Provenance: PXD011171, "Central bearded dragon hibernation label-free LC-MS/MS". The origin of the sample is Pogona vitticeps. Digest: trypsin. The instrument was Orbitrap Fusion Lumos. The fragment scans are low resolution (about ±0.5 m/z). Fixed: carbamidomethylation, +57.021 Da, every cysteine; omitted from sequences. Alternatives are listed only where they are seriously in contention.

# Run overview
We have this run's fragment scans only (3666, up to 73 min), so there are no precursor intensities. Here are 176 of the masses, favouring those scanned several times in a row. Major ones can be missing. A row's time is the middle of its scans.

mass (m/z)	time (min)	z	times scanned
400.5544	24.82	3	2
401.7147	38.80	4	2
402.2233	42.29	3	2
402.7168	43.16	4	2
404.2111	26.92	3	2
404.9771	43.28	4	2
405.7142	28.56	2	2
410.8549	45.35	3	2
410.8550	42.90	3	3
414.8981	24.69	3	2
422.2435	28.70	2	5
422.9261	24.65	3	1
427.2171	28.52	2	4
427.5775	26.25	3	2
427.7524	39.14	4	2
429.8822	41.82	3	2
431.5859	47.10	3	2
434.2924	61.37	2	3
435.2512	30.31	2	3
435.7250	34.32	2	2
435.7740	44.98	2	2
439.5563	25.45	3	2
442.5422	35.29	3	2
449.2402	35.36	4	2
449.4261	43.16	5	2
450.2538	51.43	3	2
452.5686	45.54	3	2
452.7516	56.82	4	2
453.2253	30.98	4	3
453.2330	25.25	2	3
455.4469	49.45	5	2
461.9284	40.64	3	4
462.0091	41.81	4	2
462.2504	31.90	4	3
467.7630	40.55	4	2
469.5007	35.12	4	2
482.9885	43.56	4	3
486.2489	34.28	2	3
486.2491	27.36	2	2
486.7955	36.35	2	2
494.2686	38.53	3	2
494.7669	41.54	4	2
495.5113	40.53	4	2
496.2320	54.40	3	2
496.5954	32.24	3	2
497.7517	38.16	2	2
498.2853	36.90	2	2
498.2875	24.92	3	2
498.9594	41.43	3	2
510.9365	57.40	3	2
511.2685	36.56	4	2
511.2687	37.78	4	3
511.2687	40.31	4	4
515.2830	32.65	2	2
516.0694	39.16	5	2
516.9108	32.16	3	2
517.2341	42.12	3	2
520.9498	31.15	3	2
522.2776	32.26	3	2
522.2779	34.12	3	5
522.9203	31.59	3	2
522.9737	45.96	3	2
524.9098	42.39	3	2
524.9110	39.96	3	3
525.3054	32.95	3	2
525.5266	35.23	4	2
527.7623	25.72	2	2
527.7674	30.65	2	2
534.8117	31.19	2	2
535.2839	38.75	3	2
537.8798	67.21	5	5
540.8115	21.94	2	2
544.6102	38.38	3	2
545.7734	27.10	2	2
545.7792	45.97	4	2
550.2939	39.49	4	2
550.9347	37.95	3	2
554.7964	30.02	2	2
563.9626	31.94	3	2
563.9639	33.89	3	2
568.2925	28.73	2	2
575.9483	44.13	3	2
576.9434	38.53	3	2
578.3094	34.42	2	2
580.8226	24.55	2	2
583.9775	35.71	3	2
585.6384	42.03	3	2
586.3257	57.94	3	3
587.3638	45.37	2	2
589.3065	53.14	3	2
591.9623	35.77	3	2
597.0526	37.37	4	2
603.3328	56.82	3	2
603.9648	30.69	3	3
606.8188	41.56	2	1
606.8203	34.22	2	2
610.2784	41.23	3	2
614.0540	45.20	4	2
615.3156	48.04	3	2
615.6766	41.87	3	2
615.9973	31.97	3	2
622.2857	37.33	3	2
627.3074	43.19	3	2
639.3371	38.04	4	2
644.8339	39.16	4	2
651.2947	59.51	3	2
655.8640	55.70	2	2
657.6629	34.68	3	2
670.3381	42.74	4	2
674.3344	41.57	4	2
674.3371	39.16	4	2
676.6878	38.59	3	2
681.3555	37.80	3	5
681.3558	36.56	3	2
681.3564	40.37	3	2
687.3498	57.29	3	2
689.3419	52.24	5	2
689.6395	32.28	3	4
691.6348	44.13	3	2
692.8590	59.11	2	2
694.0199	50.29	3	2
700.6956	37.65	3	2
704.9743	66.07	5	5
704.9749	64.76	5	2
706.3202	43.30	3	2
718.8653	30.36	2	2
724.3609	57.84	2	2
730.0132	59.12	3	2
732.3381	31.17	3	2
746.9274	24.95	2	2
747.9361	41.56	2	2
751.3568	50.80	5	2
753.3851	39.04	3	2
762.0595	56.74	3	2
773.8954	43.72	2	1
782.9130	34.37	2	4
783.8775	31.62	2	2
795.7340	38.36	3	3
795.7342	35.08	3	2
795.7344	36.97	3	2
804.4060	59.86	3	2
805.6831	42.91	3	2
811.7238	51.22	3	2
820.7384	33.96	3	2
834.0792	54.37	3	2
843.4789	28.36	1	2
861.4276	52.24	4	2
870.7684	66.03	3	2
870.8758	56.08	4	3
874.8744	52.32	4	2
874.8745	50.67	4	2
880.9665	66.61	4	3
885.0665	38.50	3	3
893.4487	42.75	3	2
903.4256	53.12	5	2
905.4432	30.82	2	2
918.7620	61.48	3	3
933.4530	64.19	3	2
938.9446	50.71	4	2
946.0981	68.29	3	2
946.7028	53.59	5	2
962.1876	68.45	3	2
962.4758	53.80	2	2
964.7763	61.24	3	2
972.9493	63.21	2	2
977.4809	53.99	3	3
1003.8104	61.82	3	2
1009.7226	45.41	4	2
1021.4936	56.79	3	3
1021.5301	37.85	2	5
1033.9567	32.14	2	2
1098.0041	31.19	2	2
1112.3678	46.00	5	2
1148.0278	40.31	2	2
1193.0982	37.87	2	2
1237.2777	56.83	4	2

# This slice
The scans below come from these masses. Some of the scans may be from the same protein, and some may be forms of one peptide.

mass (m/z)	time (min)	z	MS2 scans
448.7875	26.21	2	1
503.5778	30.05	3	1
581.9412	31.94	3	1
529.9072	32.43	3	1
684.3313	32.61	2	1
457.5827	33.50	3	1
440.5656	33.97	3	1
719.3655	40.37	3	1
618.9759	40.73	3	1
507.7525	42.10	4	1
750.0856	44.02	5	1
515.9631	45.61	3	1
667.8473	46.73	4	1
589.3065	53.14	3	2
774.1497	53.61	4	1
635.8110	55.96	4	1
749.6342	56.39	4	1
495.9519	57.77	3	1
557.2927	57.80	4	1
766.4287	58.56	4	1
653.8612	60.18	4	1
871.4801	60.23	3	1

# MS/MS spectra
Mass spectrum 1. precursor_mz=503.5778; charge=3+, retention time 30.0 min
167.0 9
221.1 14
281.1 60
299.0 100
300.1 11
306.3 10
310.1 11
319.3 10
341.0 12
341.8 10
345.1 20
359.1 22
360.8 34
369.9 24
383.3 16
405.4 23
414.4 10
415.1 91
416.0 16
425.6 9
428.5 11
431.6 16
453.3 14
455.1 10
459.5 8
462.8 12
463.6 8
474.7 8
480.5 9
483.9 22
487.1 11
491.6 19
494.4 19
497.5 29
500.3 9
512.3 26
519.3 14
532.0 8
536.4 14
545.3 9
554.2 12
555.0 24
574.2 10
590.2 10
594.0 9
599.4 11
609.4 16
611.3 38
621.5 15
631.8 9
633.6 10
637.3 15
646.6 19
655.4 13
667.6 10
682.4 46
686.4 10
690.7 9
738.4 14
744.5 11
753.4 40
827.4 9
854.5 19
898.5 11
Assignments: 383.3 is y3+ | 512.3 is y4+ | 611.3 is y5+ | 306.3 is y5++ | 682.4 is y6+ | 753.4 is y7+ | 854.5 is y8+ | 686.4 is y15++ | 554.2 is b7+ | 827.4 is b10+ | 414.4 is b10++ | 898.5 is b11+ | 637.3 is b8-H2O+ | 369.9 is b9-H2O++ | 555.0 is b13-H2O++ | 319.3 is b8-H2O++ or y9+++
Sequence: HGGSGGTTTAAVEHAR
Match probability: 99%

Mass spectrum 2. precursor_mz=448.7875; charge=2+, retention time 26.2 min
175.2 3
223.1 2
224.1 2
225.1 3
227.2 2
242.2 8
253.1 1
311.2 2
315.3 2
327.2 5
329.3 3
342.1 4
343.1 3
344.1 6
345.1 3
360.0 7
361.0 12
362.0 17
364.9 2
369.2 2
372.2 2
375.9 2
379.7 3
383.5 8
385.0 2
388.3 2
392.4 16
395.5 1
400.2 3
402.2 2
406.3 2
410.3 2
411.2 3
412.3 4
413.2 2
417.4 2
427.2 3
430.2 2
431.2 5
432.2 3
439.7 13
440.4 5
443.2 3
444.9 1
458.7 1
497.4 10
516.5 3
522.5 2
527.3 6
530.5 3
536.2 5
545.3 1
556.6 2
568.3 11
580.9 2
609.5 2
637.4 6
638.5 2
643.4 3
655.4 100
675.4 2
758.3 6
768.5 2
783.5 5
Assignments: 497.4 is y4+ | 568.3 is y5+ | 655.4 is y6+ | 783.5 is y7+ | 392.4 is y7++ | 242.2 is b2+ | 329.3 is b3+ | 227.2 is y2-NH3+ | 637.4 is y6-H2O+ | 225.1 is b2-NH3+ | 439.7 is precursor-H2O++ | 638.5 is y6-H2O+ isotope
Sequence: LKSAPRPK
Match probability: 99%

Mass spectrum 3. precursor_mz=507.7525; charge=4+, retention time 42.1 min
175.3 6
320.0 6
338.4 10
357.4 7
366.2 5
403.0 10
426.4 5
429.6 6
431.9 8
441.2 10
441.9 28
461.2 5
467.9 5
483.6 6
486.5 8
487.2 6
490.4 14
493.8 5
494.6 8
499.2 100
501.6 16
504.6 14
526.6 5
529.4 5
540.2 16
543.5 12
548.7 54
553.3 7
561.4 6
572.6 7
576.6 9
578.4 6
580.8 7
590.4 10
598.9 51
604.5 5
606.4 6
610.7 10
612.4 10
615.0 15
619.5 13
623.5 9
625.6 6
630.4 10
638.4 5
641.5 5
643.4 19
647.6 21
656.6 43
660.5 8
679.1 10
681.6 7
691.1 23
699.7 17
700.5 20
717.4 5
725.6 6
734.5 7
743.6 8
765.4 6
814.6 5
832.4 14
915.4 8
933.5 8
Assignments: 175.3 is y1+ | 501.6 is y4+ | 638.4 is y5+ | 499.2 is y8++ | 548.7 is y9++ | 598.9 is y10++ | 656.6 is y11++ | 743.6 is y13++ | 357.4 is b3+ | 543.5 is b4+ | 630.4 is b5+ | 717.4 is b6+ | 832.4 is b7+ | 933.5 is b8+ | 647.6 is y11-H2O++ | 691.1 is y12-H2O++ | 612.4 is b5-H2O+
Sequence: KVEWSSDTVDNEHLGRR
Match probability: 99%

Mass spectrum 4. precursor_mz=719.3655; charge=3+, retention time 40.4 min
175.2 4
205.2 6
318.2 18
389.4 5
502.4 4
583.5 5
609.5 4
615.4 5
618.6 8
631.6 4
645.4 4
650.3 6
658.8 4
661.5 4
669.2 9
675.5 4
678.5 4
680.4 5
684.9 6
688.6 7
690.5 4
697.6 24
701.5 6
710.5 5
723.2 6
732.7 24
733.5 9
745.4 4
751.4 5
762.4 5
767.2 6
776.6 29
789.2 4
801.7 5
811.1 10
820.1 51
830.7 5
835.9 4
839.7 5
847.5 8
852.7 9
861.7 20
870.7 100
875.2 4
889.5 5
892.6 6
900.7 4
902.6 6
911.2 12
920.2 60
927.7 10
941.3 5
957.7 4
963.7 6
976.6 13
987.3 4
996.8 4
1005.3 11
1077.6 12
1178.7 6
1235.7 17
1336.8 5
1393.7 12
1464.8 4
Assignments: 175.2 is y1+ | 502.4 is y4+ | 847.5 is y7+ | 1077.6 is y9+ | 1178.7 is y10+ | 1235.7 is y11+ | 618.6 is y11++ | 1336.8 is y12+ | 669.2 is y12++ | 1393.7 is y13+ | 697.6 is y13++ | 1464.8 is y14+ | 776.6 is y15++ | 820.1 is y16++ | 870.7 is y17++ | 920.2 is y18++ | 1005.3 is y20++ | 205.2 is b2+ | 318.2 is b3+ | 927.7 is b19++ | 811.1 is y16-H2O++ | 861.7 is y17-H2O++ | 911.2 is y18-H2O++ | 745.4 is b8-H2O+ | 732.7 is y6+ or y14++ | 976.6 is y8+ or y19++
Sequence: FGIVTSSAGTGTTEDTEAKKR
Match probability: 99%

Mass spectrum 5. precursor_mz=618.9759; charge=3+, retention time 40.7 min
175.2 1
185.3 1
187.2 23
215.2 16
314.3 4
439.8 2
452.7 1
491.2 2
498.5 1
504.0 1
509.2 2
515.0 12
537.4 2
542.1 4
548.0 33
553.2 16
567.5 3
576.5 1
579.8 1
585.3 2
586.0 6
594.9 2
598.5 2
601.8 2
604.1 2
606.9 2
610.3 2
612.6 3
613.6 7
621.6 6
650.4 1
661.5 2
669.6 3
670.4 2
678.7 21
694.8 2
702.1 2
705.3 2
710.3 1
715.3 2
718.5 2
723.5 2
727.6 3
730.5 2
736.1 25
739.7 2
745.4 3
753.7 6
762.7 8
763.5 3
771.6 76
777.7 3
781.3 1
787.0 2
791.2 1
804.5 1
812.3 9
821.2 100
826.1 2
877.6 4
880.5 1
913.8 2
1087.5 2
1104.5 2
Assignments: 439.8 is y7++ | 1104.5 is y9+ | 553.2 is y9++ | 621.6 is y10++ | 678.7 is y11++ | 736.1 is y12++ | 771.6 is y13++ | 515.0 is y13+++ | 821.2 is y14++ | 548.0 is y14+++ | 877.6 is y15++ | 215.2 is b2+ | 314.3 is b3+ | 1087.5 is y9-NH3+ | 187.2 is a2+ | 812.3 is y14-H2O++ or y14-NH3++
Sequence: TLVADNHPESERISMR
Match probability: 99%

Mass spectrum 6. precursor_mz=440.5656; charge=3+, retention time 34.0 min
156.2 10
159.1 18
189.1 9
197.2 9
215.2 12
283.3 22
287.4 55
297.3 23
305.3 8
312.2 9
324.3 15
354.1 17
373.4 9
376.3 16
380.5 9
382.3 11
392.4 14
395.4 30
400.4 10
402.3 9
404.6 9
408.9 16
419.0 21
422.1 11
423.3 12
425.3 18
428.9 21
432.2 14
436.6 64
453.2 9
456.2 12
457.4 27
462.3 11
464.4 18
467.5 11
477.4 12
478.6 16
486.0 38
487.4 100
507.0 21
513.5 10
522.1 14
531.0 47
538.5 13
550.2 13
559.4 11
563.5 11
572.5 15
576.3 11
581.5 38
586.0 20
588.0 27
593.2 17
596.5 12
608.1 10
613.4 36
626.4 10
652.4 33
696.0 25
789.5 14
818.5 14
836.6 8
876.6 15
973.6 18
Assignments: 156.2 is y1+ | 312.2 is y2+ | 425.3 is y3+ | 538.5 is y4+ | 652.4 is y5+ | 789.5 is y6+ | 395.4 is y6++ | 876.6 is y7+ | 973.6 is y8+ | 487.4 is y8++ | 531.0 is y9++ | 581.5 is y10++ | 159.1 is b2+
Sequence: SATSPSHNILRH
Match probability: 99%

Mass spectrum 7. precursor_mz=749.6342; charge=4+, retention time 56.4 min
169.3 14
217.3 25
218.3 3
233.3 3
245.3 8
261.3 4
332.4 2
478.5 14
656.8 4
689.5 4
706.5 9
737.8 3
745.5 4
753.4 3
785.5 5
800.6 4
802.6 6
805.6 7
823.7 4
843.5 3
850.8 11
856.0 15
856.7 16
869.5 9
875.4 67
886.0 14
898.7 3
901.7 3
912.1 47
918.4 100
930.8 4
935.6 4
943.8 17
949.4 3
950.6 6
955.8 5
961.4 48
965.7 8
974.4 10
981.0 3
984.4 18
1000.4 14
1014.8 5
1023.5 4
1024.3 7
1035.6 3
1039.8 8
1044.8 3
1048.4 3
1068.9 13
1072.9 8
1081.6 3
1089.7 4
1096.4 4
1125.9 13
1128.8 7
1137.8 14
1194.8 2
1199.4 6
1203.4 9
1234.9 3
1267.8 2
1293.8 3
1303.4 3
Assignments: 478.5 is y4+ | 706.5 is y6+ | 805.6 is y7+ | 850.8 is y16++ | 886.0 is y17++ | 943.8 is y18++ | 1000.4 is y19++ | 1068.9 is y20++ | 1125.9 is y21++ | 1199.4 is y22++ | 1234.9 is y23++ | 856.0 is y24+++ | 245.3 is b2+ | 1096.4 is b21++ | 689.5 is y6-NH3+ | 912.1 is y26-H2O+++ | 843.5 is b8-NH3+ | 217.3 is a2+
Sequence: IMEGPAFNHLDAPVVRVTGADVPMPYAK
Match probability: 99%

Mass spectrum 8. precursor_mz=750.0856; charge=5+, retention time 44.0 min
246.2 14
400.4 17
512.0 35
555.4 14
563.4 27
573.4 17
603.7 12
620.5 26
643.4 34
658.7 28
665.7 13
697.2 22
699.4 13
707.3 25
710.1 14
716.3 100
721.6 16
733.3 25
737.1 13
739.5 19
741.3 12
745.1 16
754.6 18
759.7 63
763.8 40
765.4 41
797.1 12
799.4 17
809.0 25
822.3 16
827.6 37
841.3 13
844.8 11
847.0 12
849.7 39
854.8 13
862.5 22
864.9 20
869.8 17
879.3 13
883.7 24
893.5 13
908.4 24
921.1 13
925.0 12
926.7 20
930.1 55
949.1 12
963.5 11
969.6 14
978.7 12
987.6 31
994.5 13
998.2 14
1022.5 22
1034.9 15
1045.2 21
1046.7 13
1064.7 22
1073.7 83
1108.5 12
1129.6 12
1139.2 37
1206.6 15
Assignments: nothing assigned
Sequence: unknown

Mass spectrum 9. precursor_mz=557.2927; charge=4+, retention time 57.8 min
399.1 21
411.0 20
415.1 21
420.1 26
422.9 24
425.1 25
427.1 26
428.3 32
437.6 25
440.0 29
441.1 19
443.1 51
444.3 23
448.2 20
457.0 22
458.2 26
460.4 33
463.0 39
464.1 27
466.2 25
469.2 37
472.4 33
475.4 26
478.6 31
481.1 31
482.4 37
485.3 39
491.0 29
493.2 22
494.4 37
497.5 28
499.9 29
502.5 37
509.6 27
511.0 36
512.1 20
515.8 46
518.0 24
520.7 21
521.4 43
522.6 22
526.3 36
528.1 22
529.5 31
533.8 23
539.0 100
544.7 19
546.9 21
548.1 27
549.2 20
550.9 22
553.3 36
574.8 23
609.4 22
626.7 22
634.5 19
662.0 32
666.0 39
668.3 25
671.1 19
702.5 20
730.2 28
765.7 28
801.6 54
Assignments: 668.3 is y5+ | 609.4 is y10++ | 666.0 is y11++ | 801.6 is y14++ | 526.3 is b6+
Sequence: VAAVNAVAAELEAEGYHDLKR
Match probability: 99%

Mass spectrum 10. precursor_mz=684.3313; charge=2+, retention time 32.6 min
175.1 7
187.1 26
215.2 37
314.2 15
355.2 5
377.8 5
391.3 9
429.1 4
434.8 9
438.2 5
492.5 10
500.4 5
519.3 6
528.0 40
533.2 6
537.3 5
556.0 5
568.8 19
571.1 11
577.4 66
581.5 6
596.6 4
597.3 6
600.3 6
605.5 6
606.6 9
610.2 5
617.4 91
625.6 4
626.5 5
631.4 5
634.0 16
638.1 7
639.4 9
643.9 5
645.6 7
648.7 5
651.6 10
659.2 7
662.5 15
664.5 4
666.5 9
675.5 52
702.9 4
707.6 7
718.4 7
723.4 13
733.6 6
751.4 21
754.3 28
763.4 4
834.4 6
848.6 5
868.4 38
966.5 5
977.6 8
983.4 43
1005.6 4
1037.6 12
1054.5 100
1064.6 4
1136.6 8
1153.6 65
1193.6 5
Compared with scan 5, the neutral mass is about 487.26 Da lighter. The peaks in common include scan 5's b2+ and b3+. Moved by the same mass, divided by the ion's charge: scan 5's y9+ to 617.4 (y5+ here), y10++ to 377.8 (y6++ here), y11++ to 434.8 (y7++ here), y12++ to 492.5 (y8++ here), y13++ to 528.0 (y9++ here).
Assignments: 175.1 is y1+ | 391.3 is y3+ | 617.4 is y5+ | 754.3 is y6+ | 377.8 is y6++ | 868.4 is y7+ | 434.8 is y7++ | 983.4 is y8+ | 492.5 is y8++ | 1054.5 is y9+ | 528.0 is y9++ | 1153.6 is y10+ | 577.4 is y10++ | 634.0 is y11++ | 215.2 is b2+ | 314.2 is b3+ | 500.4 is b5+ | 751.4 is b7+ | 977.6 is b9+ | 1064.6 is b10+ | 1193.6 is b11+ | 600.3 is y5-NH3+ | 966.5 is y8-NH3+ | 1136.6 is y10-NH3+ | 597.3 is b6-NH3+ | 187.1 is a2+ | 723.4 is a7+ | 675.5 is precursor-H2O++
Sequence: TLVADNHPESER
Match probability: 99%

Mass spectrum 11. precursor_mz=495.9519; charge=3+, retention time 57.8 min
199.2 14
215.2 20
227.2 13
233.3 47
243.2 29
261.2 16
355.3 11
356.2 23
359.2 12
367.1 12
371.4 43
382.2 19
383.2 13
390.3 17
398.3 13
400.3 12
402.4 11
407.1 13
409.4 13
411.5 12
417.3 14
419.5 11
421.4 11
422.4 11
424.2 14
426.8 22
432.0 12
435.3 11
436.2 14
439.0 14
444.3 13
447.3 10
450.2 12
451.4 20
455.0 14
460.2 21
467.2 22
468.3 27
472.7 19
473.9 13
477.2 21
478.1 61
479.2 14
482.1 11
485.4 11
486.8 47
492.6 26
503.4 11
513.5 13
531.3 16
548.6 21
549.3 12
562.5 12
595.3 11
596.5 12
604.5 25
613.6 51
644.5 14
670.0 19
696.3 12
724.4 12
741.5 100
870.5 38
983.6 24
Assignments: 417.3 is y3+ | 531.3 is y4+ | 644.5 is y5+ | 741.5 is y6+ | 371.4 is y6++ | 870.5 is y7+ | 983.6 is y8+ | 492.6 is y8++ | 549.3 is y9++ | 613.6 is y10++ | 670.0 is y11++ | 261.2 is b2+ | 390.3 is b3+ | 503.4 is b4+ | 478.1 is b8++ | 400.3 is y3-NH3+ | 243.2 is b2-H2O+ | 233.3 is a2+
Sequence: FLELLEPLNNRK
Match probability: 99%

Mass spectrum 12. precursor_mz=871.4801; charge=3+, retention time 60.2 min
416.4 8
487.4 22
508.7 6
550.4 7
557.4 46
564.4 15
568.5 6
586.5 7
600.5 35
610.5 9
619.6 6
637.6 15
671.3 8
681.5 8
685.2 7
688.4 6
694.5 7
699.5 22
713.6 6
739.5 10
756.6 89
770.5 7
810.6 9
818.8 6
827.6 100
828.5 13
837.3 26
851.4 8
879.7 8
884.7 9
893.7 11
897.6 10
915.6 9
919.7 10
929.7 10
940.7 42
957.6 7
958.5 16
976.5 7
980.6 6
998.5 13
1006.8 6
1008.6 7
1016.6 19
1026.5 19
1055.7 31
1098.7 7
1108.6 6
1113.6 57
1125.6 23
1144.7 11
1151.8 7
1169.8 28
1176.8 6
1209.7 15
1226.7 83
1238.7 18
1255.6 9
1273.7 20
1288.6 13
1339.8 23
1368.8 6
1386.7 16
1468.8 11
Assignments: 416.4 is y3+ | 487.4 is y4+ | 600.5 is y5+ | 756.6 is y7+ | 827.6 is y8+ | 940.7 is y9+ | 1055.7 is y10+ | 1169.8 is y11+ | 1226.7 is y12+ | 1339.8 is y13+ | 1468.8 is y14+ | 586.5 is b5+ | 915.6 is b8+ | 1016.6 is b9+ | 1144.7 is b10+ | 1273.7 is b11+ | 637.6 is b11++ | 1386.7 is b12+ | 837.3 is b15++ | 893.7 is b16++ | 739.5 is y7-NH3+ | 1151.8 is y11-H2O+ | 1209.7 is y12-NH3+ | 568.5 is b5-H2O+ | 897.6 is b8-H2O+ | 1368.8 is b12-H2O+ | 713.6 is b13-H2O++ | 770.5 is b14-H2O++ | 699.5 is y6+ or b6+ | 810.6 is b7-H2O+ or y8-NH3+ | 884.7 is b16-H2O++ or y17-NH3++
Sequence: EKTKVIESTQELGNDLAGVIALQR
Match probability: 99%

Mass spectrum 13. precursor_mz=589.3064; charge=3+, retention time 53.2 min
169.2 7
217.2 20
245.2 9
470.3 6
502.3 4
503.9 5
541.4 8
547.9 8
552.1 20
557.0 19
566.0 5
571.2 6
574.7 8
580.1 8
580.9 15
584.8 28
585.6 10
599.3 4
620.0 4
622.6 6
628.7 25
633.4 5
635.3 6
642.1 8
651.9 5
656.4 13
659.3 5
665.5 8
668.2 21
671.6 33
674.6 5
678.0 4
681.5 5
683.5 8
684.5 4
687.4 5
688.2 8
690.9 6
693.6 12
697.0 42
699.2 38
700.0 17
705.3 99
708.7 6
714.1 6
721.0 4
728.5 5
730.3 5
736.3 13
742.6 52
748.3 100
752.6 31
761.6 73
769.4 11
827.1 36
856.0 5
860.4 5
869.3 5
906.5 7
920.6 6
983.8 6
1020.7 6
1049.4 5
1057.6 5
Compared with scan 7, the neutral mass is about 1229.61 Da lighter. Shared peaks include that scan's b2+. Moved by the same mass, divided by the ion's charge: scan 7's y22++ to 584.8 (y10++ here), y23++ to 620.0 (y11++ here).
Assignments: 470.3 is y4+ | 541.4 is y5+ | 656.4 is y6+ | 769.4 is y7+ | 906.5 is y8+ | 1020.7 is y9+ | 584.8 is y10++ | 620.0 is y11++ | 668.2 is y12++ | 697.0 is y13++ | 761.6 is y14++ | 827.1 is y15++ | 245.2 is b2+ | 599.3 is b6+ | 860.4 is b8+ | 217.2 is a2+ | 752.6 is y14-H2O++ or y7-NH3+
Sequence: IMEGPAFNHLDAPVVR
Match probability: 99%

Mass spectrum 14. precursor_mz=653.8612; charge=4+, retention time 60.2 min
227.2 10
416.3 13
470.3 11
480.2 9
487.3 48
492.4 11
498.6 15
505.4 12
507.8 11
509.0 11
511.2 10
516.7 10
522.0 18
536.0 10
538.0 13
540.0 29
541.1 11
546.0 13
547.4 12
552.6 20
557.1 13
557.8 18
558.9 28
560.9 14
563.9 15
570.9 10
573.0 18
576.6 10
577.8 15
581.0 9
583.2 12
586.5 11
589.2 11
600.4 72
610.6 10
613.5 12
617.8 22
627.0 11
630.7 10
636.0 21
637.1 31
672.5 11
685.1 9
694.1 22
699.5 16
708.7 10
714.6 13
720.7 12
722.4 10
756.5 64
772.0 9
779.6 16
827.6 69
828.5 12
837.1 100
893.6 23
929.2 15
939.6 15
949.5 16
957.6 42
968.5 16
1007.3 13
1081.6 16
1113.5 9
The same neutral mass as scan 12, in a different charge state and at about the same time. The peaks in common include that scan's b5+, b15++, y3+, y5+, y7+ and y8+.
Assignments: 416.3 is y3+ | 600.4 is y5+ | 756.5 is y7+ | 827.6 is y8+ | 586.5 is b5+ | 509.0 is b9++ | 573.0 is b10++ | 694.1 is b12++ | 722.4 is b13++ | 779.6 is b14++ | 837.1 is b15++ | 929.2 is b17++ | 1007.3 is b19++ | 685.1 is b12-H2O++ | 470.3 is b4-NH3+ or y4-NH3+ | 487.3 is y4+ or b4+ | 699.5 is y6+ or b6+ | 957.6 is y18++ or b18++
Sequence: EKTKVIESTQELGNDLAGVIALQR
Match probability: 99%

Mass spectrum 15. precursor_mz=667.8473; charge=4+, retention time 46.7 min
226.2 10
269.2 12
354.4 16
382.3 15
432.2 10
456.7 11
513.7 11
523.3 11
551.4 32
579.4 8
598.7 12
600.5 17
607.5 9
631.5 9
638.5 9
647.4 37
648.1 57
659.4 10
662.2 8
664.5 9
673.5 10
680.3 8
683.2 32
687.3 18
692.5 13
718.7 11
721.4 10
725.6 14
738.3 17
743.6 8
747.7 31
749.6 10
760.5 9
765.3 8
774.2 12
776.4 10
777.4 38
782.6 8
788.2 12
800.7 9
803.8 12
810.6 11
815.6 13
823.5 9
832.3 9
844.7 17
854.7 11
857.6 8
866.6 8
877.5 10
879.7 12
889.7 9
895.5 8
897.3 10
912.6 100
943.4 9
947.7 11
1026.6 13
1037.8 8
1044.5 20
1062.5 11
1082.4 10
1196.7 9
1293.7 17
Assignments: 600.5 is y5+ | 687.3 is y6+ | 815.6 is y7+ | 912.6 is y8+ | 1196.7 is y12+ | 1293.7 is y13+ | 647.4 is y13++ | 432.2 is y13+++ | 683.2 is y14++ | 747.7 is y15++ | 854.7 is y17++ | 866.6 is y25+++ | 551.4 is b5+ | 777.4 is b7+ | 1062.5 is b10+ | 832.3 is b25+++ | 895.5 is y8-NH3+ | 857.6 is b8-NH3+ | 943.4 is b9-H2O+ | 1044.5 is b10-H2O+ | 680.3 is b13-NH3++ | 631.5 is y19+++ or b6-NH3+
Sequence: AVNHEPEPSTLEAPGGGIPKSPSQLR
Match probability: 99%

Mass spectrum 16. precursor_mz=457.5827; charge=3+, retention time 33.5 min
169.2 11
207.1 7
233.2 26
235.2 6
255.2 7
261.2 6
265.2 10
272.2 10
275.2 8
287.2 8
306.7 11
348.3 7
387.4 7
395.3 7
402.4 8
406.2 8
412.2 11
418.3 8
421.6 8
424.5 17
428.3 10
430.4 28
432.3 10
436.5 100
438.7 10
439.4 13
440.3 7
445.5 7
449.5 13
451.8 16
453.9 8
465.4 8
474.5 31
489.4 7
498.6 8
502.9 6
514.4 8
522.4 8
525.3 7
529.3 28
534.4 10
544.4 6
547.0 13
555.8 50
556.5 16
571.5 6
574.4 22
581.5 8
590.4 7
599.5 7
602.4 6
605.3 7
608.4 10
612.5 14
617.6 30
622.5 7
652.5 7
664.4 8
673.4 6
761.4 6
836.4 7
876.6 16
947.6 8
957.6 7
Assignments: 275.2 is y2+ | 574.4 is y5+ | 395.3 is y7++ | 876.6 is y8+ | 438.7 is y8++ | 947.6 is y9+ | 474.5 is y9++ | 555.8 is y10++ | 612.5 is y11++ | 261.2 is b2+ | 465.4 is y9-H2O++ | 547.0 is y10-H2O++ | 406.2 is b3-H2O+ | 233.2 is a2+ | 451.8 is precursor-H2O+++
Sequence: M(+15.99)IYASSKDAIKK
Match probability: 65%
Could also be: M(+15.99)IYASSKDALKK (prob. 30%)

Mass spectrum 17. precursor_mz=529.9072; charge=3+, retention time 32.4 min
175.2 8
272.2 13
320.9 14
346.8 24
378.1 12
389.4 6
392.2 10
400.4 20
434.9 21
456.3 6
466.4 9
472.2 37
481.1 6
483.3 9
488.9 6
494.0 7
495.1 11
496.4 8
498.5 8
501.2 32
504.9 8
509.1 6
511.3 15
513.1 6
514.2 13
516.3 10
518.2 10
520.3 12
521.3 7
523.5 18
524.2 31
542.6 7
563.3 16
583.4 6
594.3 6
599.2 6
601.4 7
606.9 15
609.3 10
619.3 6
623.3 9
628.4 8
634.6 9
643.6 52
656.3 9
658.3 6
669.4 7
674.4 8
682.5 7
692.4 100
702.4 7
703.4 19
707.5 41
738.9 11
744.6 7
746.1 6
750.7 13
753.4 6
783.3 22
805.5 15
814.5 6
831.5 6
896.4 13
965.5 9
Assignments: 272.2 is y2+ | 400.4 is y3+ | 692.4 is y5+ | 346.8 is y5++ | 805.5 is y6+ | 965.5 is y7+ | 483.3 is y7++ | 563.3 is y8++ | 643.6 is y9++ | 501.2 is y11+++ | 623.3 is b5+ | 783.3 is b6+ | 392.2 is b6++ | 896.4 is b7+ | 511.3 is y4-H2O+ | 674.4 is y5-H2O+ | 472.2 is y10+++ or b11+++ | 707.5 is y10++ or b11++ | 524.2 is precursor-H2O+++
Sequence: SSKCCCIYEKPR
Match probability: 99%

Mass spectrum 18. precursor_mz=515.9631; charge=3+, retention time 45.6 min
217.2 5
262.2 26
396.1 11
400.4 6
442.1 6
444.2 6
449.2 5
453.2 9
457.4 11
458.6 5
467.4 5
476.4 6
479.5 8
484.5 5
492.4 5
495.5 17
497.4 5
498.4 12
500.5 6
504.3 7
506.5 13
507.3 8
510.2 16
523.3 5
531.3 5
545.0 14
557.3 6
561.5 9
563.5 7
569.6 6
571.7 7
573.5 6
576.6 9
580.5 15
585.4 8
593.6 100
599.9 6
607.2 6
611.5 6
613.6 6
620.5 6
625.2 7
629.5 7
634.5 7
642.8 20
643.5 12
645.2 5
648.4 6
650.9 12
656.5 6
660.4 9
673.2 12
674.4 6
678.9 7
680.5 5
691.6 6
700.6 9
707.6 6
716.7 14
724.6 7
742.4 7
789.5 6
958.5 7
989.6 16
Assignments: 573.5 is y5+ | 660.4 is y6+ | 789.5 is y7+ | 989.6 is y9+ | 495.5 is y9++ | 545.0 is y10++ | 593.6 is y11++ | 396.1 is y11+++ | 642.8 is y12++ | 262.2 is b2+ | 557.3 is b5+ | 650.9 is b12++ | 510.2 is precursor-H2O+++
Sequence: FNVPVSLESKKAAR
Match probability: 99%

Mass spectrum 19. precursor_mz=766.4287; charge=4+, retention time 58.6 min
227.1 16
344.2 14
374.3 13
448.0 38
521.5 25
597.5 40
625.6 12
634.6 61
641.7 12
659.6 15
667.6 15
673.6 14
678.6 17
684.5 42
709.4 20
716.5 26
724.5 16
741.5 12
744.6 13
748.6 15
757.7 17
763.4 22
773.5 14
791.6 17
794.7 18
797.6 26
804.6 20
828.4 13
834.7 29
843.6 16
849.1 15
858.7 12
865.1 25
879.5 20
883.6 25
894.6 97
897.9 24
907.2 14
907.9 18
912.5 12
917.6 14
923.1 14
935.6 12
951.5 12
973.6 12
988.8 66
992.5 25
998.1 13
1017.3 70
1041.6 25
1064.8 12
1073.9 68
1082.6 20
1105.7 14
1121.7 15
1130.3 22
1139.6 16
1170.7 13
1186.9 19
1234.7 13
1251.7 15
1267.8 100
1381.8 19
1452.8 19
Assignments: nothing assigned
Sequence: unknown

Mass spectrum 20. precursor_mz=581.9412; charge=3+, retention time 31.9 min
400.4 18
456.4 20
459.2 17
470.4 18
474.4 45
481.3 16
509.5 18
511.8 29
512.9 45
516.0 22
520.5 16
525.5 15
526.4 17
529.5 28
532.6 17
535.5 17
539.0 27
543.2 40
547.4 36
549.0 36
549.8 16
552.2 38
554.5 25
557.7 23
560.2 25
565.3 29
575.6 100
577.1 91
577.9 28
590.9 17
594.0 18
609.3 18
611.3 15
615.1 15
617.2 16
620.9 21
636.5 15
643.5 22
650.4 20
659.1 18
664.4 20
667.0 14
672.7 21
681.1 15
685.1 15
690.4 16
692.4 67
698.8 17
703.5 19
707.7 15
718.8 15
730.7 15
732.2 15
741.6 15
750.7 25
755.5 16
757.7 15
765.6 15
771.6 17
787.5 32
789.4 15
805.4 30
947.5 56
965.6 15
Relative to scan 17, this peptide measures about 156.10 Da heavier. Recurring here: scan 17's y3+, y5+, y6+, y7+ and y9++. Shifted by that mass, divided by the ion's charge: scan 17's b6++ to 470.4 (b7++ here).
Assignments: 400.4 is y3+ | 529.5 is y4+ | 692.4 is y5+ | 805.4 is y6+ | 965.6 is y7+ | 643.5 is y9++ | 707.7 is y10++ | 459.2 is b4+ | 470.4 is b7++
Sequence: RSSKCCCIYEKPR
Match probability: 99%

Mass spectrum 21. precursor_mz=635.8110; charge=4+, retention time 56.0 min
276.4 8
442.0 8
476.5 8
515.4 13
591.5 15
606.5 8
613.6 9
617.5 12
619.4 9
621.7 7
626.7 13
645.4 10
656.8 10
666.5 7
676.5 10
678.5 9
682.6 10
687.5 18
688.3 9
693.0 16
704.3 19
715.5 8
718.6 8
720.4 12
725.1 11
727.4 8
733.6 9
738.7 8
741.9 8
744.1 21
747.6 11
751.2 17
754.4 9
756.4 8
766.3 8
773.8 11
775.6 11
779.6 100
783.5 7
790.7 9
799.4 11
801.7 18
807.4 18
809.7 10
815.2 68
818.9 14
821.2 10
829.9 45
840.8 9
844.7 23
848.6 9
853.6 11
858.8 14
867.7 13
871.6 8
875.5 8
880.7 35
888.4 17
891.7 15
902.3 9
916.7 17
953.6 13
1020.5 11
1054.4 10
Assignments: 476.5 is y4+ | 591.5 is y5+ | 720.4 is y6+ | 807.4 is y7+ | 687.5 is y12++ | 744.1 is y13++ | 801.7 is y14++ | 829.9 is y15++ | 880.7 is y16++ | 442.0 is b7++ | 1054.4 is b9+ | 867.7 is b15++ | 871.6 is y16-H2O++
Sequence: RTSCEFTGDILRTPVSEDMLGR
Match probability: 99%

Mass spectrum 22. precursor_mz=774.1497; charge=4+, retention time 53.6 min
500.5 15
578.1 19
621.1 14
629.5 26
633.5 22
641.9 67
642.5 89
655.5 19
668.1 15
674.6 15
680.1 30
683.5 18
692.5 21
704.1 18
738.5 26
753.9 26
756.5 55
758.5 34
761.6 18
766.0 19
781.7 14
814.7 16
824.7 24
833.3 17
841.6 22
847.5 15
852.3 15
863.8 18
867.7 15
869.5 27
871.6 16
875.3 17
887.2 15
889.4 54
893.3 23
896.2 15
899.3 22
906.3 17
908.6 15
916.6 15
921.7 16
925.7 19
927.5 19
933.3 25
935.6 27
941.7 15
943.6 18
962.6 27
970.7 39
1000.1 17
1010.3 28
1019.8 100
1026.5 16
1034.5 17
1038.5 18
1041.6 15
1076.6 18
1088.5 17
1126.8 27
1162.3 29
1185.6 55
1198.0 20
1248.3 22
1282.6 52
Assignments: 758.5 is y6+ | 889.4 is y7+ | 1088.5 is y9+ | 1185.6 is y10+ | 1282.6 is y11+ | 692.5 is y12++ | 871.6 is y15++ | 935.6 is y16++ | 970.7 is y17++ | 1019.8 is y18++ | 680.1 is y18+++ | 1126.8 is y20++ | 1162.3 is y21++ | 1248.3 is y23++ | 943.6 is b10+
Sequence: TGLQAQTAATLPAKTQETPPAQMEGFLHR
Match probability: 99%

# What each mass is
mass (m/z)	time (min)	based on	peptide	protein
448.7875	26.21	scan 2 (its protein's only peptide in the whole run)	LKSAPRPK	RPL10A (rests on one peptide)
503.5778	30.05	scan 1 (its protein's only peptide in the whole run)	HGGSGGTTTAAVEHAR	DENND4B (rests on one peptide)
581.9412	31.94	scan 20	RSSKCCCIYEKPR	PPP1R11
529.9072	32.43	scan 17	SSKCCCIYEKPR	PPP1R11
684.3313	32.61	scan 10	TLVADNHPESER	SPTBN1
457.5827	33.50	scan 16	M(+15.99)IYASSKDAIKK (I or L uncertain)	CFL2
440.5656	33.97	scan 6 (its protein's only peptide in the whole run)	SATSPSHNILRH	ARL2BP (rests on one peptide)
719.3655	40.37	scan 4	FGIVTSSAGTGTTEDTEAKKR	SARNP
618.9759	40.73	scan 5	TLVADNHPESERISMR	SPTBN1
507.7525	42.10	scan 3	KVEWSSDTVDNEHLGRR	PPP1R11
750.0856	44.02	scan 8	unknown	-
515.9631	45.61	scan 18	FNVPVSLESKKAAR	SARNP
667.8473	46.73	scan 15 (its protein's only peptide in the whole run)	AVNHEPEPSTLEAPGGGIPKSPSQLR	BIN1 (rests on one peptide)
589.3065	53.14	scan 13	IMEGPAFNHLDAPVVR	PDHB
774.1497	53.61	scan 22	TGLQAQTAATLPAKTQETPPAQMEGFLHR	SPTBN1
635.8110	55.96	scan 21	RTSCEFTGDILRTPVSEDMLGR	ATP6V1B2
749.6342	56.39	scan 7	IMEGPAFNHLDAPVVRVTGADVPMPYAK	PDHB
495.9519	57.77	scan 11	FLELLEPLNNRK	SPTBN1
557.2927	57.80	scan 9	VAAVNAVAAELEAEGYHDLKR	a variant or close relative of SPTBN1
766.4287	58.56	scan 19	unknown	-
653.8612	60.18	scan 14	EKTKVIESTQELGNDLAGVIALQR	SPTBN1
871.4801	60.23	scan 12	EKTKVIESTQELGNDLAGVIALQR	SPTBN1

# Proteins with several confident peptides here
- Scans 3, 17 and 20: 3 peptides of E3 ubiquitin-protein ligase PPP1R11 (PPP1R11, A0ABM5FIS9). These scans cover residues 39-67 of its 131 residues.
- Scans 4 and 18: 2 peptides of SAP domain-containing ribonucleoprotein (SARNP, A0A6J0SQM9). These scans cover residues 110-123 and 181-201 of its 210 residues.
- Scans 5, 9, 10, 11, 12, 14 and 22: 6 peptides of Spectrin beta chain (SPTBN1, A0ABM5FDW6) or of its close relatives.
- Scans 7 and 13: 2 peptides of Pyruvate dehydrogenase E1 component subunit beta (PDHB, A0A6J0TU79). These scans cover residues 317-344 of its 367 residues.